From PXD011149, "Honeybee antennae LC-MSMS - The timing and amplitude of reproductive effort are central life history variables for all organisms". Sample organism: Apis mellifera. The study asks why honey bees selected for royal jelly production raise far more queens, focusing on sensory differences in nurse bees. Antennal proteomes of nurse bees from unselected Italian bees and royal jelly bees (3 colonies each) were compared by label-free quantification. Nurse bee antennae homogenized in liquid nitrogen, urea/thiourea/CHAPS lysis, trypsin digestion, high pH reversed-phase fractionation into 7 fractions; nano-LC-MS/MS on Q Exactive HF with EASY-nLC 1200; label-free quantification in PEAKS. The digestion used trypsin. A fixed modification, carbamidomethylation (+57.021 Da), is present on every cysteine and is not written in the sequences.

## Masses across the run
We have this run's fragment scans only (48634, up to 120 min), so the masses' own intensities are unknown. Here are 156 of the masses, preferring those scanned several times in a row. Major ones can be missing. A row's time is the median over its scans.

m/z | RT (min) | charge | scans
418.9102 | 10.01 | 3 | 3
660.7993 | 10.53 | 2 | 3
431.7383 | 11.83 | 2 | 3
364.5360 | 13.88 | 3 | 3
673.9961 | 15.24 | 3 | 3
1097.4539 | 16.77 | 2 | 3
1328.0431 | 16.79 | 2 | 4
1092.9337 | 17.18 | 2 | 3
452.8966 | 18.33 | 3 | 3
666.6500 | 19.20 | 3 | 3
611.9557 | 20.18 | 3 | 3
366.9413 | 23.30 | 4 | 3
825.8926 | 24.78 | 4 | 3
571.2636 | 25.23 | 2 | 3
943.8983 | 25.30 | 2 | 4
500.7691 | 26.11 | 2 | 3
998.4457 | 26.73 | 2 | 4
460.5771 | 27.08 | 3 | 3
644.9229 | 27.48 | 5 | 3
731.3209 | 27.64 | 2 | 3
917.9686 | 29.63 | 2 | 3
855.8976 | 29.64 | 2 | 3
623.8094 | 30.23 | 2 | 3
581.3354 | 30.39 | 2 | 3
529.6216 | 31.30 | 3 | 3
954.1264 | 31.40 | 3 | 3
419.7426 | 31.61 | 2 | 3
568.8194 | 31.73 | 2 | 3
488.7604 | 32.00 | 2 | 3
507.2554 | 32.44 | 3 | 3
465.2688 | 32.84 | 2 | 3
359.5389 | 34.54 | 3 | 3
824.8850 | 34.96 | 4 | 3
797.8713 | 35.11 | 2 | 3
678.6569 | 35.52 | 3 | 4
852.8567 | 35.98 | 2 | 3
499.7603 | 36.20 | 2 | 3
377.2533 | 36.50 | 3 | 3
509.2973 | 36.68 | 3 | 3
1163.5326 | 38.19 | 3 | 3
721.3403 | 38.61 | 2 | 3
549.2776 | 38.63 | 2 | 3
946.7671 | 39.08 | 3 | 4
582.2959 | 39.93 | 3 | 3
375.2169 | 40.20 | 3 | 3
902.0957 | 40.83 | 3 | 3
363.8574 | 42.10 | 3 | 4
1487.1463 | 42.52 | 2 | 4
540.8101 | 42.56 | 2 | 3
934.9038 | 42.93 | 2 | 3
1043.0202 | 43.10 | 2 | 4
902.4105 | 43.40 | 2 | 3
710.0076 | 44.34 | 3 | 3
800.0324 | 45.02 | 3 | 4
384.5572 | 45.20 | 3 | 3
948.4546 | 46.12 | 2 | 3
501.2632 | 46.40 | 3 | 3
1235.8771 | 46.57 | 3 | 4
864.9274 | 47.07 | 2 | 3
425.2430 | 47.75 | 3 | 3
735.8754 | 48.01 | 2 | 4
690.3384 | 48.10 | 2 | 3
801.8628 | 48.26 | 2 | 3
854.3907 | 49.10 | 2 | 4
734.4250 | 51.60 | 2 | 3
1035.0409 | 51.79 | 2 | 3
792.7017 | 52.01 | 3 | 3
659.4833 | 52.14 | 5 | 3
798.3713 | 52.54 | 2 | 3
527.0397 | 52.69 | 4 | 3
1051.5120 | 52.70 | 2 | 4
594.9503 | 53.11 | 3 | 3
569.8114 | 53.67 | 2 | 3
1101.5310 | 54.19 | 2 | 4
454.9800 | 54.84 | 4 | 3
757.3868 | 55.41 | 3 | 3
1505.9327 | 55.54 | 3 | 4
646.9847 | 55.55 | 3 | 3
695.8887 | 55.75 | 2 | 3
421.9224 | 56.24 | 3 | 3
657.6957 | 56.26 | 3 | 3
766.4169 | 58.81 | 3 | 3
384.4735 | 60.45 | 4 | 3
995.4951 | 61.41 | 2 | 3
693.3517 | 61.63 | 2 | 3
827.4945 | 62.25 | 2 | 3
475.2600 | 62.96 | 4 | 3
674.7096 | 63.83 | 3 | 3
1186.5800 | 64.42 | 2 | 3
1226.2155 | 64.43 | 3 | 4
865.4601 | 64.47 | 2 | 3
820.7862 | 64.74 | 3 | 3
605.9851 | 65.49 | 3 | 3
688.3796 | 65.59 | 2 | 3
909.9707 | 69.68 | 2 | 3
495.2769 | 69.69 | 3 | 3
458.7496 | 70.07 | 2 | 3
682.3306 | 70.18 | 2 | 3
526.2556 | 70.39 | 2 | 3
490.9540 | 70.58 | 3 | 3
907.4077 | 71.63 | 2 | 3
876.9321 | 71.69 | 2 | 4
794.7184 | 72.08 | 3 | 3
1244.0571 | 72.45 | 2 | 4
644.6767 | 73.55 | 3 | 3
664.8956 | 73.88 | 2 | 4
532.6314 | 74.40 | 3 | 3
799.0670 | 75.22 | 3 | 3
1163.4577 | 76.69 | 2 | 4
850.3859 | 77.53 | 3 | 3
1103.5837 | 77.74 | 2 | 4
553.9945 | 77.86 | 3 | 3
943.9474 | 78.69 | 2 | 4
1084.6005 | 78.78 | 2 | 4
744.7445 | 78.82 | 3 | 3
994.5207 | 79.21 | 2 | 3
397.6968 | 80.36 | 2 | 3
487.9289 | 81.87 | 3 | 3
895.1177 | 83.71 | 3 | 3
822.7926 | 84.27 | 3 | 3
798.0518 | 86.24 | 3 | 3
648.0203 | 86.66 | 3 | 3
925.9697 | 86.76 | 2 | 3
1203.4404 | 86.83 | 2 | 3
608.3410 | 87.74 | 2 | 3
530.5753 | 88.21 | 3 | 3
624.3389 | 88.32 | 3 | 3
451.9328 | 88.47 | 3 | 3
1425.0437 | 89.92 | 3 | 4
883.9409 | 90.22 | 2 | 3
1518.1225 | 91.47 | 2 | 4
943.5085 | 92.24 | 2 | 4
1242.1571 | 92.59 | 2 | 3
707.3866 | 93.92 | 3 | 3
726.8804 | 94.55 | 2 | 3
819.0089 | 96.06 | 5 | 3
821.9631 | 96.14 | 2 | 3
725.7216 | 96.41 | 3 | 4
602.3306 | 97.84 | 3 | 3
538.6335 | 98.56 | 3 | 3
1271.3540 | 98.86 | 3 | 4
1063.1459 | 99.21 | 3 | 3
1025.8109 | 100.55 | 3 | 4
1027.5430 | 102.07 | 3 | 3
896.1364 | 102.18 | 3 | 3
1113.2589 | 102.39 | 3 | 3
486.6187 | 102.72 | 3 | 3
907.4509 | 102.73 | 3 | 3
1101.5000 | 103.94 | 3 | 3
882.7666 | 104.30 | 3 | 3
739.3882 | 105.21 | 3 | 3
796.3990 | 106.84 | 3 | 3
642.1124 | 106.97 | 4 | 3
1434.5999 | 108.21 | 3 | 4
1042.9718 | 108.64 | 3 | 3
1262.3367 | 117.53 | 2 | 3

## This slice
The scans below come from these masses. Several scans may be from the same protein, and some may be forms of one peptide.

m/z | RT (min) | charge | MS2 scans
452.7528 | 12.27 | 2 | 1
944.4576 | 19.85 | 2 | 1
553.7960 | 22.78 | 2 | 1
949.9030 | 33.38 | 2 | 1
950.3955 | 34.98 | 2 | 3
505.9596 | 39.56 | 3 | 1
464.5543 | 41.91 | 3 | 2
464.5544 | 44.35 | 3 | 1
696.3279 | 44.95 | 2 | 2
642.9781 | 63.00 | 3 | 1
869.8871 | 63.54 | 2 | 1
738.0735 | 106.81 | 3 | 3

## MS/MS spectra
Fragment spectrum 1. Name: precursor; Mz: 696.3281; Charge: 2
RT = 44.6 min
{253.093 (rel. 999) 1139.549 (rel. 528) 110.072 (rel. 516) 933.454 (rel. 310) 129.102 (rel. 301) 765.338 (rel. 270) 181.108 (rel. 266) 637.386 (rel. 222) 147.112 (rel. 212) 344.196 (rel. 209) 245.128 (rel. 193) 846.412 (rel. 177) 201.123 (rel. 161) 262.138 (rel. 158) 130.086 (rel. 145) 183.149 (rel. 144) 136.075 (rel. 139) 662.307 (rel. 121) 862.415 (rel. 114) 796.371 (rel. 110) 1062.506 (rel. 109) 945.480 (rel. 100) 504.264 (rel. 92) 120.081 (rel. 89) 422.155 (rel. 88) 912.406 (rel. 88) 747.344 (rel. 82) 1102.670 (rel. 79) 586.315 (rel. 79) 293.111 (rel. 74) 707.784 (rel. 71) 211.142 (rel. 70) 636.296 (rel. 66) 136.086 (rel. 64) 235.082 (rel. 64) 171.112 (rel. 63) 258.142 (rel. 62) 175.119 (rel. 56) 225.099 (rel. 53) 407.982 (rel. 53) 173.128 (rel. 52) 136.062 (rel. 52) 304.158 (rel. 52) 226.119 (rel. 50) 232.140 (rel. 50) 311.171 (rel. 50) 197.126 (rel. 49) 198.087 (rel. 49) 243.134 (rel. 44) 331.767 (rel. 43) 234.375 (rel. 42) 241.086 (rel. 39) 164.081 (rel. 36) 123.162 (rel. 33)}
Peaks accounted for:
  147.11 y1
  262.14 y2
  504.26 y4
  796.37 y6
  1139.55 y9
  253.09 b2
  129.10 y1-H2O
  130.09 y1-NH3
  235.08 b2-H2O
  225.10 a2
  243.13 int EI
  245.13 int PF
  293.11 int YE
  344.20 int PFV
  422.16 int YEE
  636.30 int PFVYE
  765.34 int PFVYEE
  110.07 Imm-H
  120.08 Imm-F
  136.08 Imm-Y
Top hit: HDPFVYEEIDK
P(correct): 99%
Competing matches: none
Source protein: long-chain-fatty-acid--CoA ligase (551837, A0A7M7H593)

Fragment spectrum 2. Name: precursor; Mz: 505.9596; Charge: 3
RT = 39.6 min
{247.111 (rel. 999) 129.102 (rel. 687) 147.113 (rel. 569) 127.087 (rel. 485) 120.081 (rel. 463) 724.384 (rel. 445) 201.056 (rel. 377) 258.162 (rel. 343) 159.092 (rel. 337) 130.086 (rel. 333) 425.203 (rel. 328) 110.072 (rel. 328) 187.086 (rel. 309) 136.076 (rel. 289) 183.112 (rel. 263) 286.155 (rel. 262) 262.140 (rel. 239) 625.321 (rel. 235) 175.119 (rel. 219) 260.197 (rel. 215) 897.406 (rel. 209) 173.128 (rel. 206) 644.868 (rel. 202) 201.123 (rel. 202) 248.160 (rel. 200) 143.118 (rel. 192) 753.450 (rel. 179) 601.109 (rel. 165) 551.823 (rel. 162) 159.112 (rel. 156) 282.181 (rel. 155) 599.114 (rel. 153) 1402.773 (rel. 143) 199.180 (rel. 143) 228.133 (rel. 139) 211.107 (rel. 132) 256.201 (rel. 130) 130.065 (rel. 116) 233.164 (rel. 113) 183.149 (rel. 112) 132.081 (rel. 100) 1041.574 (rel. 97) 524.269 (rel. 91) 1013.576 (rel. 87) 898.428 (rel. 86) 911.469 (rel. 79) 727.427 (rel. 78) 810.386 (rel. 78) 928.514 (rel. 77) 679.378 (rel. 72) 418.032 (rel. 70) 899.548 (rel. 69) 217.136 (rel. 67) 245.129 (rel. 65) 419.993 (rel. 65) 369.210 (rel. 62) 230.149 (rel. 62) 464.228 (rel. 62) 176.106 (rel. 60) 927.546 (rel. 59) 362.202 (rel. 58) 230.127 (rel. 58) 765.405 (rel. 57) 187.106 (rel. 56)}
Peaks accounted for:
  147.11 y1
  248.16 y2
  362.20 y3
  679.38 y6
  551.82 y10(2+)
  644.87 y12(2+)
  1402.77 y13
  228.13 b2
  1041.57 b10
  129.10 y1-H2O
  130.09 y1-NH3
  230.15 y2-H2O
  211.11 b2-NH3
  120.08 Imm-F
Top hit: LNSVGRPIFGLNTK
P(correct): 99%
Competing matches: none
Source protein: long-chain-fatty-acid--CoA ligase (551837, A0A7M7H593)

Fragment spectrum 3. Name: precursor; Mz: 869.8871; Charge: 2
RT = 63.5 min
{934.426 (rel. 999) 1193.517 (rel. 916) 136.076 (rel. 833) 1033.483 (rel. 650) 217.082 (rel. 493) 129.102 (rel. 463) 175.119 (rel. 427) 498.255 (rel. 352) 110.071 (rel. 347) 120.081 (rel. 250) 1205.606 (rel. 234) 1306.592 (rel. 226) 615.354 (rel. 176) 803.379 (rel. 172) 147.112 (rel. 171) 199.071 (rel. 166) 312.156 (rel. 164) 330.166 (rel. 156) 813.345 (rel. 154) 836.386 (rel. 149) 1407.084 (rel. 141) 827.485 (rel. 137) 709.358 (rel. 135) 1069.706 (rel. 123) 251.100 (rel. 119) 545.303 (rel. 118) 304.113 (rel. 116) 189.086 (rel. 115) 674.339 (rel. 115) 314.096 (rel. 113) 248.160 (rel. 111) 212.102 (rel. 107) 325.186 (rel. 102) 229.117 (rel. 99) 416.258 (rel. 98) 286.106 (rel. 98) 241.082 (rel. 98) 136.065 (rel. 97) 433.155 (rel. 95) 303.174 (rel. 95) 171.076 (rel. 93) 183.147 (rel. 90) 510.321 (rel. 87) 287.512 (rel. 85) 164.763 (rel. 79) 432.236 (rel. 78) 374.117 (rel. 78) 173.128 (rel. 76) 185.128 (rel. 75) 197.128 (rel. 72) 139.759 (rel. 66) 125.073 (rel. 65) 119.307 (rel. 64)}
Peaks accounted for:
  175.12 y1
  303.17 y2
  416.26 y3
  545.30 y4
  674.34 y5
  803.38 y6
  934.43 y7
  1033.48 y8
  1193.52 y9
  1306.59 y10
  217.08 b2
  304.11 b3
  433.16 b4
  199.07 b2-H2O
  286.11 b3-H2O
  189.09 a2
  312.16 int SEL-H2O
  330.17 int SEL
Top hit: SESELCVMEEEIQR
P(correct): 99%
Competing matches: none
Source protein: histone acetyltransferase (LOC724159, A0A7M7MTF4)

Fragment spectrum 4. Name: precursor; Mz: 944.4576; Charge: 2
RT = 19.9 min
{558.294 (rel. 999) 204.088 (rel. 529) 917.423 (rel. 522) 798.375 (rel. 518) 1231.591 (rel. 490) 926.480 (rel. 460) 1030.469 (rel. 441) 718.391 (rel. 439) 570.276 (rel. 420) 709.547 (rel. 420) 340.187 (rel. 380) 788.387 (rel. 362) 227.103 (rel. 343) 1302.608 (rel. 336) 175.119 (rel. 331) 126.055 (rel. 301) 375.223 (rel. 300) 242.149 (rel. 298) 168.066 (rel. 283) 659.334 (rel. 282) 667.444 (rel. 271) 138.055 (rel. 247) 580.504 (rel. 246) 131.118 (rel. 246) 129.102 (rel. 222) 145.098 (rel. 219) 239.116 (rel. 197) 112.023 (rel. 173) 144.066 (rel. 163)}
Peaks accounted for:
  175.12 y1
  558.29 y5
  659.33 y6
  788.39 y7
  917.42 y8
  1231.59 y11
  1302.61 y12
  242.15 b2
Top hit: IQQDTANSLEETPTNAR
P(correct): 99%
Competing matches: none
Source protein: histone acetyltransferase (LOC724159, A0A7M7MTF4)

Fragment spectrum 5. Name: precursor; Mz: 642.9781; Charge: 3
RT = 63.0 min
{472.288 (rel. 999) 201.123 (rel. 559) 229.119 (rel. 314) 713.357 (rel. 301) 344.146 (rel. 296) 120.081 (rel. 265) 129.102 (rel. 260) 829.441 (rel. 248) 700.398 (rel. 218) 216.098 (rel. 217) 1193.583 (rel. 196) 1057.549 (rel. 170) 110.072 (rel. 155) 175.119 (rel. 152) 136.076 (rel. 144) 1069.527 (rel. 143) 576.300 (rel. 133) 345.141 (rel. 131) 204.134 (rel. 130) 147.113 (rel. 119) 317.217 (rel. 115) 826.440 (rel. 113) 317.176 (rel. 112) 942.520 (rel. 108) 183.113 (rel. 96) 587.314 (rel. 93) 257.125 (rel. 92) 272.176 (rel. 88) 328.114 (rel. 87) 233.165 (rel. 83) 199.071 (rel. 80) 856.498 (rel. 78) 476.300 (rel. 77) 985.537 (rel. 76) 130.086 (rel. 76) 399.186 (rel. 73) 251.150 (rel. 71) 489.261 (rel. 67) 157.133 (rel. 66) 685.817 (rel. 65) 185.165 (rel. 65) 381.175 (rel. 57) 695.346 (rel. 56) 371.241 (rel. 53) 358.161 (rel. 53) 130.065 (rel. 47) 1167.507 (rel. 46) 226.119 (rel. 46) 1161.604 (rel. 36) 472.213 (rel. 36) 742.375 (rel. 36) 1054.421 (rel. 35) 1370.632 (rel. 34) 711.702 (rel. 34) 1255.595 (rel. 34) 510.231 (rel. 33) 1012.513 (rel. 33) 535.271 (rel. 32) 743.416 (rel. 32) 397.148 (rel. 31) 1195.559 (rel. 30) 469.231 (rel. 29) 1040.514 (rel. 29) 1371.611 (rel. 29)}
Peaks accounted for:
  147.11 y1
  204.13 y2
  317.22 y3
  489.26 y5
  576.30 y6
  713.36 y7
  826.44 y8
  1012.51 y9
  1069.53 y10
  535.27 y10(2+)
  1255.60 y12
  1370.63 y13
  685.82 y13(2+)
  742.38 y14(2+)
  216.10 b2
  345.14 b3
  129.10 y1-H2O
  130.09 y1-NH3
  695.35 y7-H2O
  199.07 b2-NH3
  328.11 b3-NH3
  397.15 int HSGD
  110.07 Imm-H
Top hit: TNEVLDADGWLHSGDLGK
P(correct): 99%
Competing matches: none
Source protein: long-chain-fatty-acid--CoA ligase (551837, A0A7M7H593)
Further peaks fit a co-eluting peptide: DLDLELDPSIR, 2+, precursor 643.34. Ions: y1 175.12, b2 229.12, b3 344.15, y4 472.29, y5 587.31, y6 700.40, y7 829.44, y8 942.52, y9 1057.55

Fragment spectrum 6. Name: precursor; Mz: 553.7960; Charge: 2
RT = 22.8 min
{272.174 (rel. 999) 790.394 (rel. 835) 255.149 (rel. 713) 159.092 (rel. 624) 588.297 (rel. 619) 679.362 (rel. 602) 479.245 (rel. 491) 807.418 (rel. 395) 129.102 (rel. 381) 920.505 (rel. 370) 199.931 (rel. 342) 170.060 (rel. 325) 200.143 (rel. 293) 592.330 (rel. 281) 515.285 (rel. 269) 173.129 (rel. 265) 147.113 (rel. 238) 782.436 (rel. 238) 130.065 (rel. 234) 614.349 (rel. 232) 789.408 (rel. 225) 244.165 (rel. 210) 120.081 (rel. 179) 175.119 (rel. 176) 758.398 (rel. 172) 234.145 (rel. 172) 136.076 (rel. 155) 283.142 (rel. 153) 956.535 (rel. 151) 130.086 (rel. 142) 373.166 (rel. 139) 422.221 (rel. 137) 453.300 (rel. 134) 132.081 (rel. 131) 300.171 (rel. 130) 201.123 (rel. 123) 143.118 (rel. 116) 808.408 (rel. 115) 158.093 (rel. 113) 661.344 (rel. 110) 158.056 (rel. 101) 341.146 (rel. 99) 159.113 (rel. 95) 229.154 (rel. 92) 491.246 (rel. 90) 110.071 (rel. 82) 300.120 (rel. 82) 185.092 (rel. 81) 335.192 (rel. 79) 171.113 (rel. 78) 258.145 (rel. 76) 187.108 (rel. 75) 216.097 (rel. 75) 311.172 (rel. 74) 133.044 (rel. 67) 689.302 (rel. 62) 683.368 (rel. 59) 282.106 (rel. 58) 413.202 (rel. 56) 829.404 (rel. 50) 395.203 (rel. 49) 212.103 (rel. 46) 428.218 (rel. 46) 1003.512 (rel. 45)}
Peaks accounted for:
  147.11 y1
  234.15 y2
  335.19 y3
  422.22 y4
  479.25 y5
  592.33 y6
  679.36 y7
  807.42 y8
  920.51 y9
  300.17 b2
  129.10 y1-H2O
  130.09 y1-NH3
  789.41 y8-H2O
  790.39 y8-NH3
  272.17 a2
  143.12 int IG-CO
  171.11 int IG
  173.13 int SI-CO
  201.12 int SI
  216.10 int QS
  258.15 int SIG
  159.09 Imm-W
Top hit: WLQSIGSTSK
P(correct): 99%
Competing matches: none
Source protein: long-chain-fatty-acid--CoA ligase (551837, A0A7M7H593)

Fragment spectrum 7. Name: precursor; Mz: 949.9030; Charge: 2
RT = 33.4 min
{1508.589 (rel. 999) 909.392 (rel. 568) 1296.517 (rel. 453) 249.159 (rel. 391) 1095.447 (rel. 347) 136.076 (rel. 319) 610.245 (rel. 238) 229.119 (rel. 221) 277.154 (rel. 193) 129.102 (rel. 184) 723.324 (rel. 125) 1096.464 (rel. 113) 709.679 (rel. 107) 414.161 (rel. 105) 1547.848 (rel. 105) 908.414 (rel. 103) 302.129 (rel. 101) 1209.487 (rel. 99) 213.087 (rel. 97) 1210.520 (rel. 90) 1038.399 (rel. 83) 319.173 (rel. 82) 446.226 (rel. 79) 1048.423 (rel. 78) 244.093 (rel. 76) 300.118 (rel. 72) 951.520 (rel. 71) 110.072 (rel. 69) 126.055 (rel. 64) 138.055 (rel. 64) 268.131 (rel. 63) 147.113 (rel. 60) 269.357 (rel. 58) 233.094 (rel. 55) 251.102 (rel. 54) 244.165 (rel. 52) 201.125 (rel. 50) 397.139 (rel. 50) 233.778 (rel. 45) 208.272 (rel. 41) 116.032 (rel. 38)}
Peaks accounted for:
  319.17 y3
  610.25 y5
  723.32 y6
  909.39 y8
  1095.45 y10
  1209.49 y11
  1296.52 y12
  1508.59 y14
  277.15 b2
  249.16 a2
  213.09 int PD
  244.09 int GEG
  300.12 int PDS
  414.16 int NPDS
  136.08 Imm-Y
Top hit: LYNPDSNGEGEICMSGR
P(correct): 99%
Competing matches: none
Source protein: long-chain-fatty-acid--CoA ligase (551837, A0A7M7H593)

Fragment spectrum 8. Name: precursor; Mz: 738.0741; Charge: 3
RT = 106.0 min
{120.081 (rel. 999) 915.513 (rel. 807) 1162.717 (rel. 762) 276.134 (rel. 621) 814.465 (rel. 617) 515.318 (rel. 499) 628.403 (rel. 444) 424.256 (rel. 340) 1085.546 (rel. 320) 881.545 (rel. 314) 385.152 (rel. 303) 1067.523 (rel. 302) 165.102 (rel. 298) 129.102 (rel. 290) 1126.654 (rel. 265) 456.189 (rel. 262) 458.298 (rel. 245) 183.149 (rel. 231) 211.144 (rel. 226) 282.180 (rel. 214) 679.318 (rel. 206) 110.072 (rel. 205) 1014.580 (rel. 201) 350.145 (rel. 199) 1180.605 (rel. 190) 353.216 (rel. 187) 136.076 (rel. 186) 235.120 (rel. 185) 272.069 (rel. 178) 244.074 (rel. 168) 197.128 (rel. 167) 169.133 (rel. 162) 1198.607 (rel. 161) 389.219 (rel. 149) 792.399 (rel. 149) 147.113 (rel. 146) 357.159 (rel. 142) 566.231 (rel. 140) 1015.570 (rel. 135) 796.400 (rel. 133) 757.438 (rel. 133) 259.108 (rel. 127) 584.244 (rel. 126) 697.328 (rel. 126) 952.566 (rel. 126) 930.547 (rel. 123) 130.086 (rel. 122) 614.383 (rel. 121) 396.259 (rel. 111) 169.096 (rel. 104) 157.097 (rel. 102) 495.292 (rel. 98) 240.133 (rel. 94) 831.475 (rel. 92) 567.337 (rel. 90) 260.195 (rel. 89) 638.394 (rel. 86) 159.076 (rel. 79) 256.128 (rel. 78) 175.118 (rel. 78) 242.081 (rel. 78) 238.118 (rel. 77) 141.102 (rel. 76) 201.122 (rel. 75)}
Peaks accounted for:
  147.11 y1
  260.20 y2
  458.30 y4
  515.32 y5
  628.40 y6
  757.44 y7
  814.47 y8
  915.51 y9
  1014.58 y10
  276.13 b2
  389.22 b3
  1085.55 b9
  1198.61 b10
  129.10 y1-H2O
  130.09 y1-NH3
  259.11 b2-NH3
  1067.52 b9-H2O
  1180.61 b10-H2O
  159.08 int TG
  183.15 int LP-CO
  201.12 int SI
  211.14 int LP
  235.12 int PH
  238.12 int GPT-H2O
  256.13 int GPT
  350.15 int PHD
  584.24 int PHDFS
  697.33 int PHDFSI
  110.07 Imm-H
  120.08 Imm-F
Top hit: FQILPHDFSIVTGELGPTLK
P(correct): 99%
Competing matches: none
Source protein: long-chain-fatty-acid--CoA ligase (551837, A0A7M7H593)

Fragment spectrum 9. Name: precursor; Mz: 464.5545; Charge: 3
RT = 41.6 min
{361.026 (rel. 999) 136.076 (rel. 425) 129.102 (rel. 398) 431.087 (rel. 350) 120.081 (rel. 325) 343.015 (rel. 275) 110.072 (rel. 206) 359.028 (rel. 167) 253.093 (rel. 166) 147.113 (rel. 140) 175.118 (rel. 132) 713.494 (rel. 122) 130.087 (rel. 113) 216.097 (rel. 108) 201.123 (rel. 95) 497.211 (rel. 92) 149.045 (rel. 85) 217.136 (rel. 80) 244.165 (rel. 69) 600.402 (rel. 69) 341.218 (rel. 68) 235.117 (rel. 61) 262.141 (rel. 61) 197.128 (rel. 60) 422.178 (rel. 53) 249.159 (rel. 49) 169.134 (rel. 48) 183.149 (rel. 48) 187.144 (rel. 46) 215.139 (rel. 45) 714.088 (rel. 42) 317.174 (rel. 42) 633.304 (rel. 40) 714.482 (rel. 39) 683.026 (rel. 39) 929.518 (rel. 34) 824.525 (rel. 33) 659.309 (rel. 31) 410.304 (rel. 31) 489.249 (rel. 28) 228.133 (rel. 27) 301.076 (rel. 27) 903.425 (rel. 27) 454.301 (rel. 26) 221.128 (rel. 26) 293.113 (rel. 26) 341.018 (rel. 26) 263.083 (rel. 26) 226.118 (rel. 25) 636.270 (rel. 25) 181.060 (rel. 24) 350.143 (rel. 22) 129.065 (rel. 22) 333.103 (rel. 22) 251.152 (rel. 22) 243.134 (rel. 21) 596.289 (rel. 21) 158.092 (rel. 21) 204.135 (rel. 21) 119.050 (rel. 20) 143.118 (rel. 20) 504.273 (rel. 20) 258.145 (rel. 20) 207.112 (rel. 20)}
Same neutral mass as scan 1, in a different charge state, but 3 min earlier. Recurring here: scan 1's b2, y1, y2 and y4.
Peaks accounted for:
  147.11 y1
  262.14 y2
  504.27 y4
  633.30 y5
  253.09 b2
  350.14 b3
  497.21 b4
  596.29 b5
  129.10 y1-H2O
  130.09 y1-NH3
  110.07 Imm-H
  120.08 Imm-F
  136.08 Imm-Y
Top hit: HDPFVYEEIDK
P(correct): 99%
Competing matches: none
Source protein: long-chain-fatty-acid--CoA ligase (551837, A0A7M7H593)

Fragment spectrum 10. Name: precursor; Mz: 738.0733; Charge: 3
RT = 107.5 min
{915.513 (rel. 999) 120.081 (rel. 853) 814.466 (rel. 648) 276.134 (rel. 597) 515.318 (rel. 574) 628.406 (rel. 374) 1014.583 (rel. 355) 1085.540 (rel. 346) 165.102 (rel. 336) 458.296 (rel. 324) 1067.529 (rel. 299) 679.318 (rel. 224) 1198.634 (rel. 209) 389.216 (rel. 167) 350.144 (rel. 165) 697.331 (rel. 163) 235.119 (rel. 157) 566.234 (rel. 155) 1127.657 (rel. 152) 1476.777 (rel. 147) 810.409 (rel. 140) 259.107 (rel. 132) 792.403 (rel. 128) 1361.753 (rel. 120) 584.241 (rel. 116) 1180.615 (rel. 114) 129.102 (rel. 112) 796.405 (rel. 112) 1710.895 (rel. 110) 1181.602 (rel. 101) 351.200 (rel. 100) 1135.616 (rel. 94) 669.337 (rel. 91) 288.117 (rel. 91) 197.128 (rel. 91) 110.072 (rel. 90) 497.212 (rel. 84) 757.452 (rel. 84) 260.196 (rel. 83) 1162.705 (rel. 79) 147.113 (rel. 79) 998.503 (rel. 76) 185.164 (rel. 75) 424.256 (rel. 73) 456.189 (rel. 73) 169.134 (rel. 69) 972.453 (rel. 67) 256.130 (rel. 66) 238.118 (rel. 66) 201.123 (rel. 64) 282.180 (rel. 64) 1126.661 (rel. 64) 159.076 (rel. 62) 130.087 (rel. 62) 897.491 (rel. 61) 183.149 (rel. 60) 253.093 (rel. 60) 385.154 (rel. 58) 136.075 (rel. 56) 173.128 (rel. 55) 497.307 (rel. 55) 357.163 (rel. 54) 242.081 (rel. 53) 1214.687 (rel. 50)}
The same precursor as scan 8. Shared peaks include scan 8's y2, y4, y5, y6, y7, y8, y9 and y10.
Peaks accounted for:
  147.11 y1
  260.20 y2
  458.30 y4
  515.32 y5
  628.41 y6
  757.45 y7
  814.47 y8
  915.51 y9
  1014.58 y10
  1127.66 y11
  1214.69 y12
  1361.75 y13
  1476.78 y14
  1710.90 y16
  276.13 b2
  389.22 b3
  998.50 b8
  1085.54 b9
  1198.63 b10
  129.10 y1-H2O
  130.09 y1-NH3
  497.31 y5-H2O
  897.49 y9-H2O
  259.11 b2-NH3
  1067.53 b9-H2O
  1180.62 b10-H2O
  1181.60 b10-NH3
  159.08 int TG
  173.13 int SI-CO
  201.12 int SI
  235.12 int PH
  238.12 int GPT-H2O
  253.09 int HD
  256.13 int GPT
  288.12 int TGE
  350.14 int PHD
  497.21 int PHDF
  584.24 int PHDFS
  697.33 int PHDFSI
  110.07 Imm-H
  120.08 Imm-F
Top hit: FQILPHDFSIVTGELGPTLK
P(correct): 99%
Competing matches: none
Source protein: long-chain-fatty-acid--CoA ligase (551837, A0A7M7H593)

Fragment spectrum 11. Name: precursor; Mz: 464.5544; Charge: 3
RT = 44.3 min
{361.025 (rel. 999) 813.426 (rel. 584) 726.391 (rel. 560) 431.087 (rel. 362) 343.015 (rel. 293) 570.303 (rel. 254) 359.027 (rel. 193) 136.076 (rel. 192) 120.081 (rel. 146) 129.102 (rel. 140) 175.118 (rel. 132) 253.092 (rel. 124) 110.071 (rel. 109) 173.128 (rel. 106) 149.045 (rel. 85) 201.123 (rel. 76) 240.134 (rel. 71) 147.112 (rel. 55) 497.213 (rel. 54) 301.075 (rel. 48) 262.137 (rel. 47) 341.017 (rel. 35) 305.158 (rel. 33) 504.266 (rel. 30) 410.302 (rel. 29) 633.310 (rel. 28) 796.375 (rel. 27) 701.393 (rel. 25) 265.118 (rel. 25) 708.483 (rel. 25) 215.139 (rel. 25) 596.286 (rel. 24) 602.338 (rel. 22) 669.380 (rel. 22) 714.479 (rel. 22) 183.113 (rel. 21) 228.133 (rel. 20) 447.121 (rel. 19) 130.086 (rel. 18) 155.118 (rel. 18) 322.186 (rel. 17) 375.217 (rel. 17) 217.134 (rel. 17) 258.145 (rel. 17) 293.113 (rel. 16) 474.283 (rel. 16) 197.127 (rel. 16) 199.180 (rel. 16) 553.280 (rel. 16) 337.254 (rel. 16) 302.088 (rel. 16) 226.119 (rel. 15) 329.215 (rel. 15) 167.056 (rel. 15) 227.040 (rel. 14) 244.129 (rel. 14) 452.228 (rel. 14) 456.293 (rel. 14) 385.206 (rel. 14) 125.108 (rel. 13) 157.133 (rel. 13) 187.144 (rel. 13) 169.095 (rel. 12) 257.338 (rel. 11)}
The same neutral mass as scan 1, in a different charge state and at about the same time. Shared peaks include scan 1's b2, y1, y2, y4 and y6.
Peaks accounted for:
  147.11 y1
  262.14 y2
  375.22 y3
  504.27 y4
  633.31 y5
  796.38 y6
  253.09 b2
  497.21 b4
  596.29 b5
  129.10 y1-H2O
  130.09 y1-NH3
  244.13 y2-H2O
  110.07 Imm-H
  120.08 Imm-F
  136.08 Imm-Y
Top hit: HDPFVYEEIDK
P(correct): 99%
Competing matches: none
Source protein: long-chain-fatty-acid--CoA ligase (551837, A0A7M7H593)

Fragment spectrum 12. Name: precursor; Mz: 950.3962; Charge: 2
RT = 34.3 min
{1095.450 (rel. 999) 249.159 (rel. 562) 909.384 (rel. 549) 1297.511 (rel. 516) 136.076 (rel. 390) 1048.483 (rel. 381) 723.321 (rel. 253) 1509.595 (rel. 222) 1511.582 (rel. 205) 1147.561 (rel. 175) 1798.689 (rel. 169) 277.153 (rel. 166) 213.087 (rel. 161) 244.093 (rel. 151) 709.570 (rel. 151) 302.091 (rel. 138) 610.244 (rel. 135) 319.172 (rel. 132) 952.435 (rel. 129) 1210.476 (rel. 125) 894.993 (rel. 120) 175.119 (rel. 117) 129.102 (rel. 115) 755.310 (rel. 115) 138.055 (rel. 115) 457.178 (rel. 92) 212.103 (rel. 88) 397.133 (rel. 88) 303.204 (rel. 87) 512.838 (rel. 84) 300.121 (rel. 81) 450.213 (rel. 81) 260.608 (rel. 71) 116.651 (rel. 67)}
Against scan 7, the neutral mass is about 0.99 Da heavier. Recurring here: that scan's b2, y3, y5, y6, y8 and y10. Moved by the same mass: scan 7's y11 to 1210.48, y12 to 1297.51, y14 to 1509.60.
Peaks accounted for:
  175.12 y1
  319.17 y3
  450.21 y4
  610.24 y5
  723.32 y6
  909.38 y8
  1095.45 y10
  1210.48 y11
  1297.51 y12
  1509.60 y14
  755.31 y14(2+)
  277.15 b2
  249.16 a2
  212.10 int NP
  213.09 int PD
  244.09 int GEG
  300.12 int PDS
  136.08 Imm-Y
Top hit: LYNPDSN[Deamidated]GEGEICMSGR
P(correct): 99%
Competing matches: none
Source protein: long-chain-fatty-acid--CoA ligase (551837, A0A7M7H593)

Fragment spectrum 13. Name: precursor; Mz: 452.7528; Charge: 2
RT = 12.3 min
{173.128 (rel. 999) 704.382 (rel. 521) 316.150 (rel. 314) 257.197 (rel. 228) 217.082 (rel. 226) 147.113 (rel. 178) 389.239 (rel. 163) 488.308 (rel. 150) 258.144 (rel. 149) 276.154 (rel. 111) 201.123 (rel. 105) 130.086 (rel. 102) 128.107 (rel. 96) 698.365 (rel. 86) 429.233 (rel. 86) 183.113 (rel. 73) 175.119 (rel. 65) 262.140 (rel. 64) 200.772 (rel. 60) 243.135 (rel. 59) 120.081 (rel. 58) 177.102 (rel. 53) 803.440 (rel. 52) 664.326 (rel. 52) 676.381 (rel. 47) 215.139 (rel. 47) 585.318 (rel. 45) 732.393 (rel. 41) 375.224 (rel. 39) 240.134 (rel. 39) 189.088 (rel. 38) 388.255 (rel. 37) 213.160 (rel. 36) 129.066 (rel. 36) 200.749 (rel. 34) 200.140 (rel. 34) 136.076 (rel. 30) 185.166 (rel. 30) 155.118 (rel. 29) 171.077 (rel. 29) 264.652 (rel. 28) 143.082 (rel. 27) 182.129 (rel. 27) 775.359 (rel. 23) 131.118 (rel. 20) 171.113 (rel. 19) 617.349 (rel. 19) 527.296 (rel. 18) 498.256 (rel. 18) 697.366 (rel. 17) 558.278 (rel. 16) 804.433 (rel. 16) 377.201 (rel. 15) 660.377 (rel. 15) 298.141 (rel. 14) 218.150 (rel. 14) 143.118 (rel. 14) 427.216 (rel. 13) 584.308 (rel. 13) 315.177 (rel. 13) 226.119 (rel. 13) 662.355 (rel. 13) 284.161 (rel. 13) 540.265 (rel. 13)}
Peaks accounted for:
  147.11 y1
  276.15 y2
  389.24 y3
  488.31 y4
  617.35 y5
  704.38 y6
  201.12 b2
  130.09 y1-NH3
  258.14 y2-H2O
  183.11 b2-H2O
  498.26 b5-H2O
  173.13 a2
  185.17 int VL-CO
  189.09 int SE-CO
  213.16 int VL
  215.14 int LE-CO
  217.08 int SE
  243.14 int LE
  298.14 int VSE-H2O
  316.15 int VSE
  429.23 int SEVL
Top hit: TVSEVLEK
P(correct): 99%
Competing matches: none
Source protein: long-chain-fatty-acid--CoA ligase (551837, A0A7M7H593)

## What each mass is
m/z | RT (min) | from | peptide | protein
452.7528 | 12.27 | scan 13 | TVSEVLEK | long-chain-fatty-acid--CoA ligase (A0A7M7H593)
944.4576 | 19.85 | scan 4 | IQQDTANSLEETPTNAR | histone acetyltransferase (A0A7M7MTF4)
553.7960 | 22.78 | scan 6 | WLQSIGSTSK | long-chain-fatty-acid--CoA ligase (A0A7M7H593)
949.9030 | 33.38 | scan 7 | LYNPDSNGEGEICMSGR | long-chain-fatty-acid--CoA ligase (A0A7M7H593)
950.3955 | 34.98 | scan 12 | LYNPDSN[Deamidated]GEGEICMSGR | long-chain-fatty-acid--CoA ligase (A0A7M7H593)
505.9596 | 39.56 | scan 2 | LNSVGRPIFGLNTK | long-chain-fatty-acid--CoA ligase (A0A7M7H593)
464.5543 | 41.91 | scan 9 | HDPFVYEEIDK | long-chain-fatty-acid--CoA ligase (A0A7M7H593)
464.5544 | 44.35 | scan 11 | HDPFVYEEIDK | long-chain-fatty-acid--CoA ligase (A0A7M7H593)
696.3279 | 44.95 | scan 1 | HDPFVYEEIDK | long-chain-fatty-acid--CoA ligase (A0A7M7H593)
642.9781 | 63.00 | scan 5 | TNEVLDADGWLHSGDLGK | long-chain-fatty-acid--CoA ligase (A0A7M7H593)
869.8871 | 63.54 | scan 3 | SESELCVMEEEIQR | histone acetyltransferase (A0A7M7MTF4)
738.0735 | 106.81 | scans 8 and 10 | FQILPHDFSIVTGELGPTLK | long-chain-fatty-acid--CoA ligase (A0A7M7H593)

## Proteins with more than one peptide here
- Scans 1, 2, 5, 6, 7, 8, 9, 10, 11, 12 and 13: 7 peptides of long-chain-fatty-acid--CoA ligase (551837, A0A7M7H593). These scans cover residues 460-490, 503-520, 602-630 and 649-668 of its 687 residues.
- Scans 3 and 4: 2 peptides of histone acetyltransferase (LOC724159, A0A7M7MTF4). These scans cover residues 313-329 and 1396-1409 of its 2330 residues.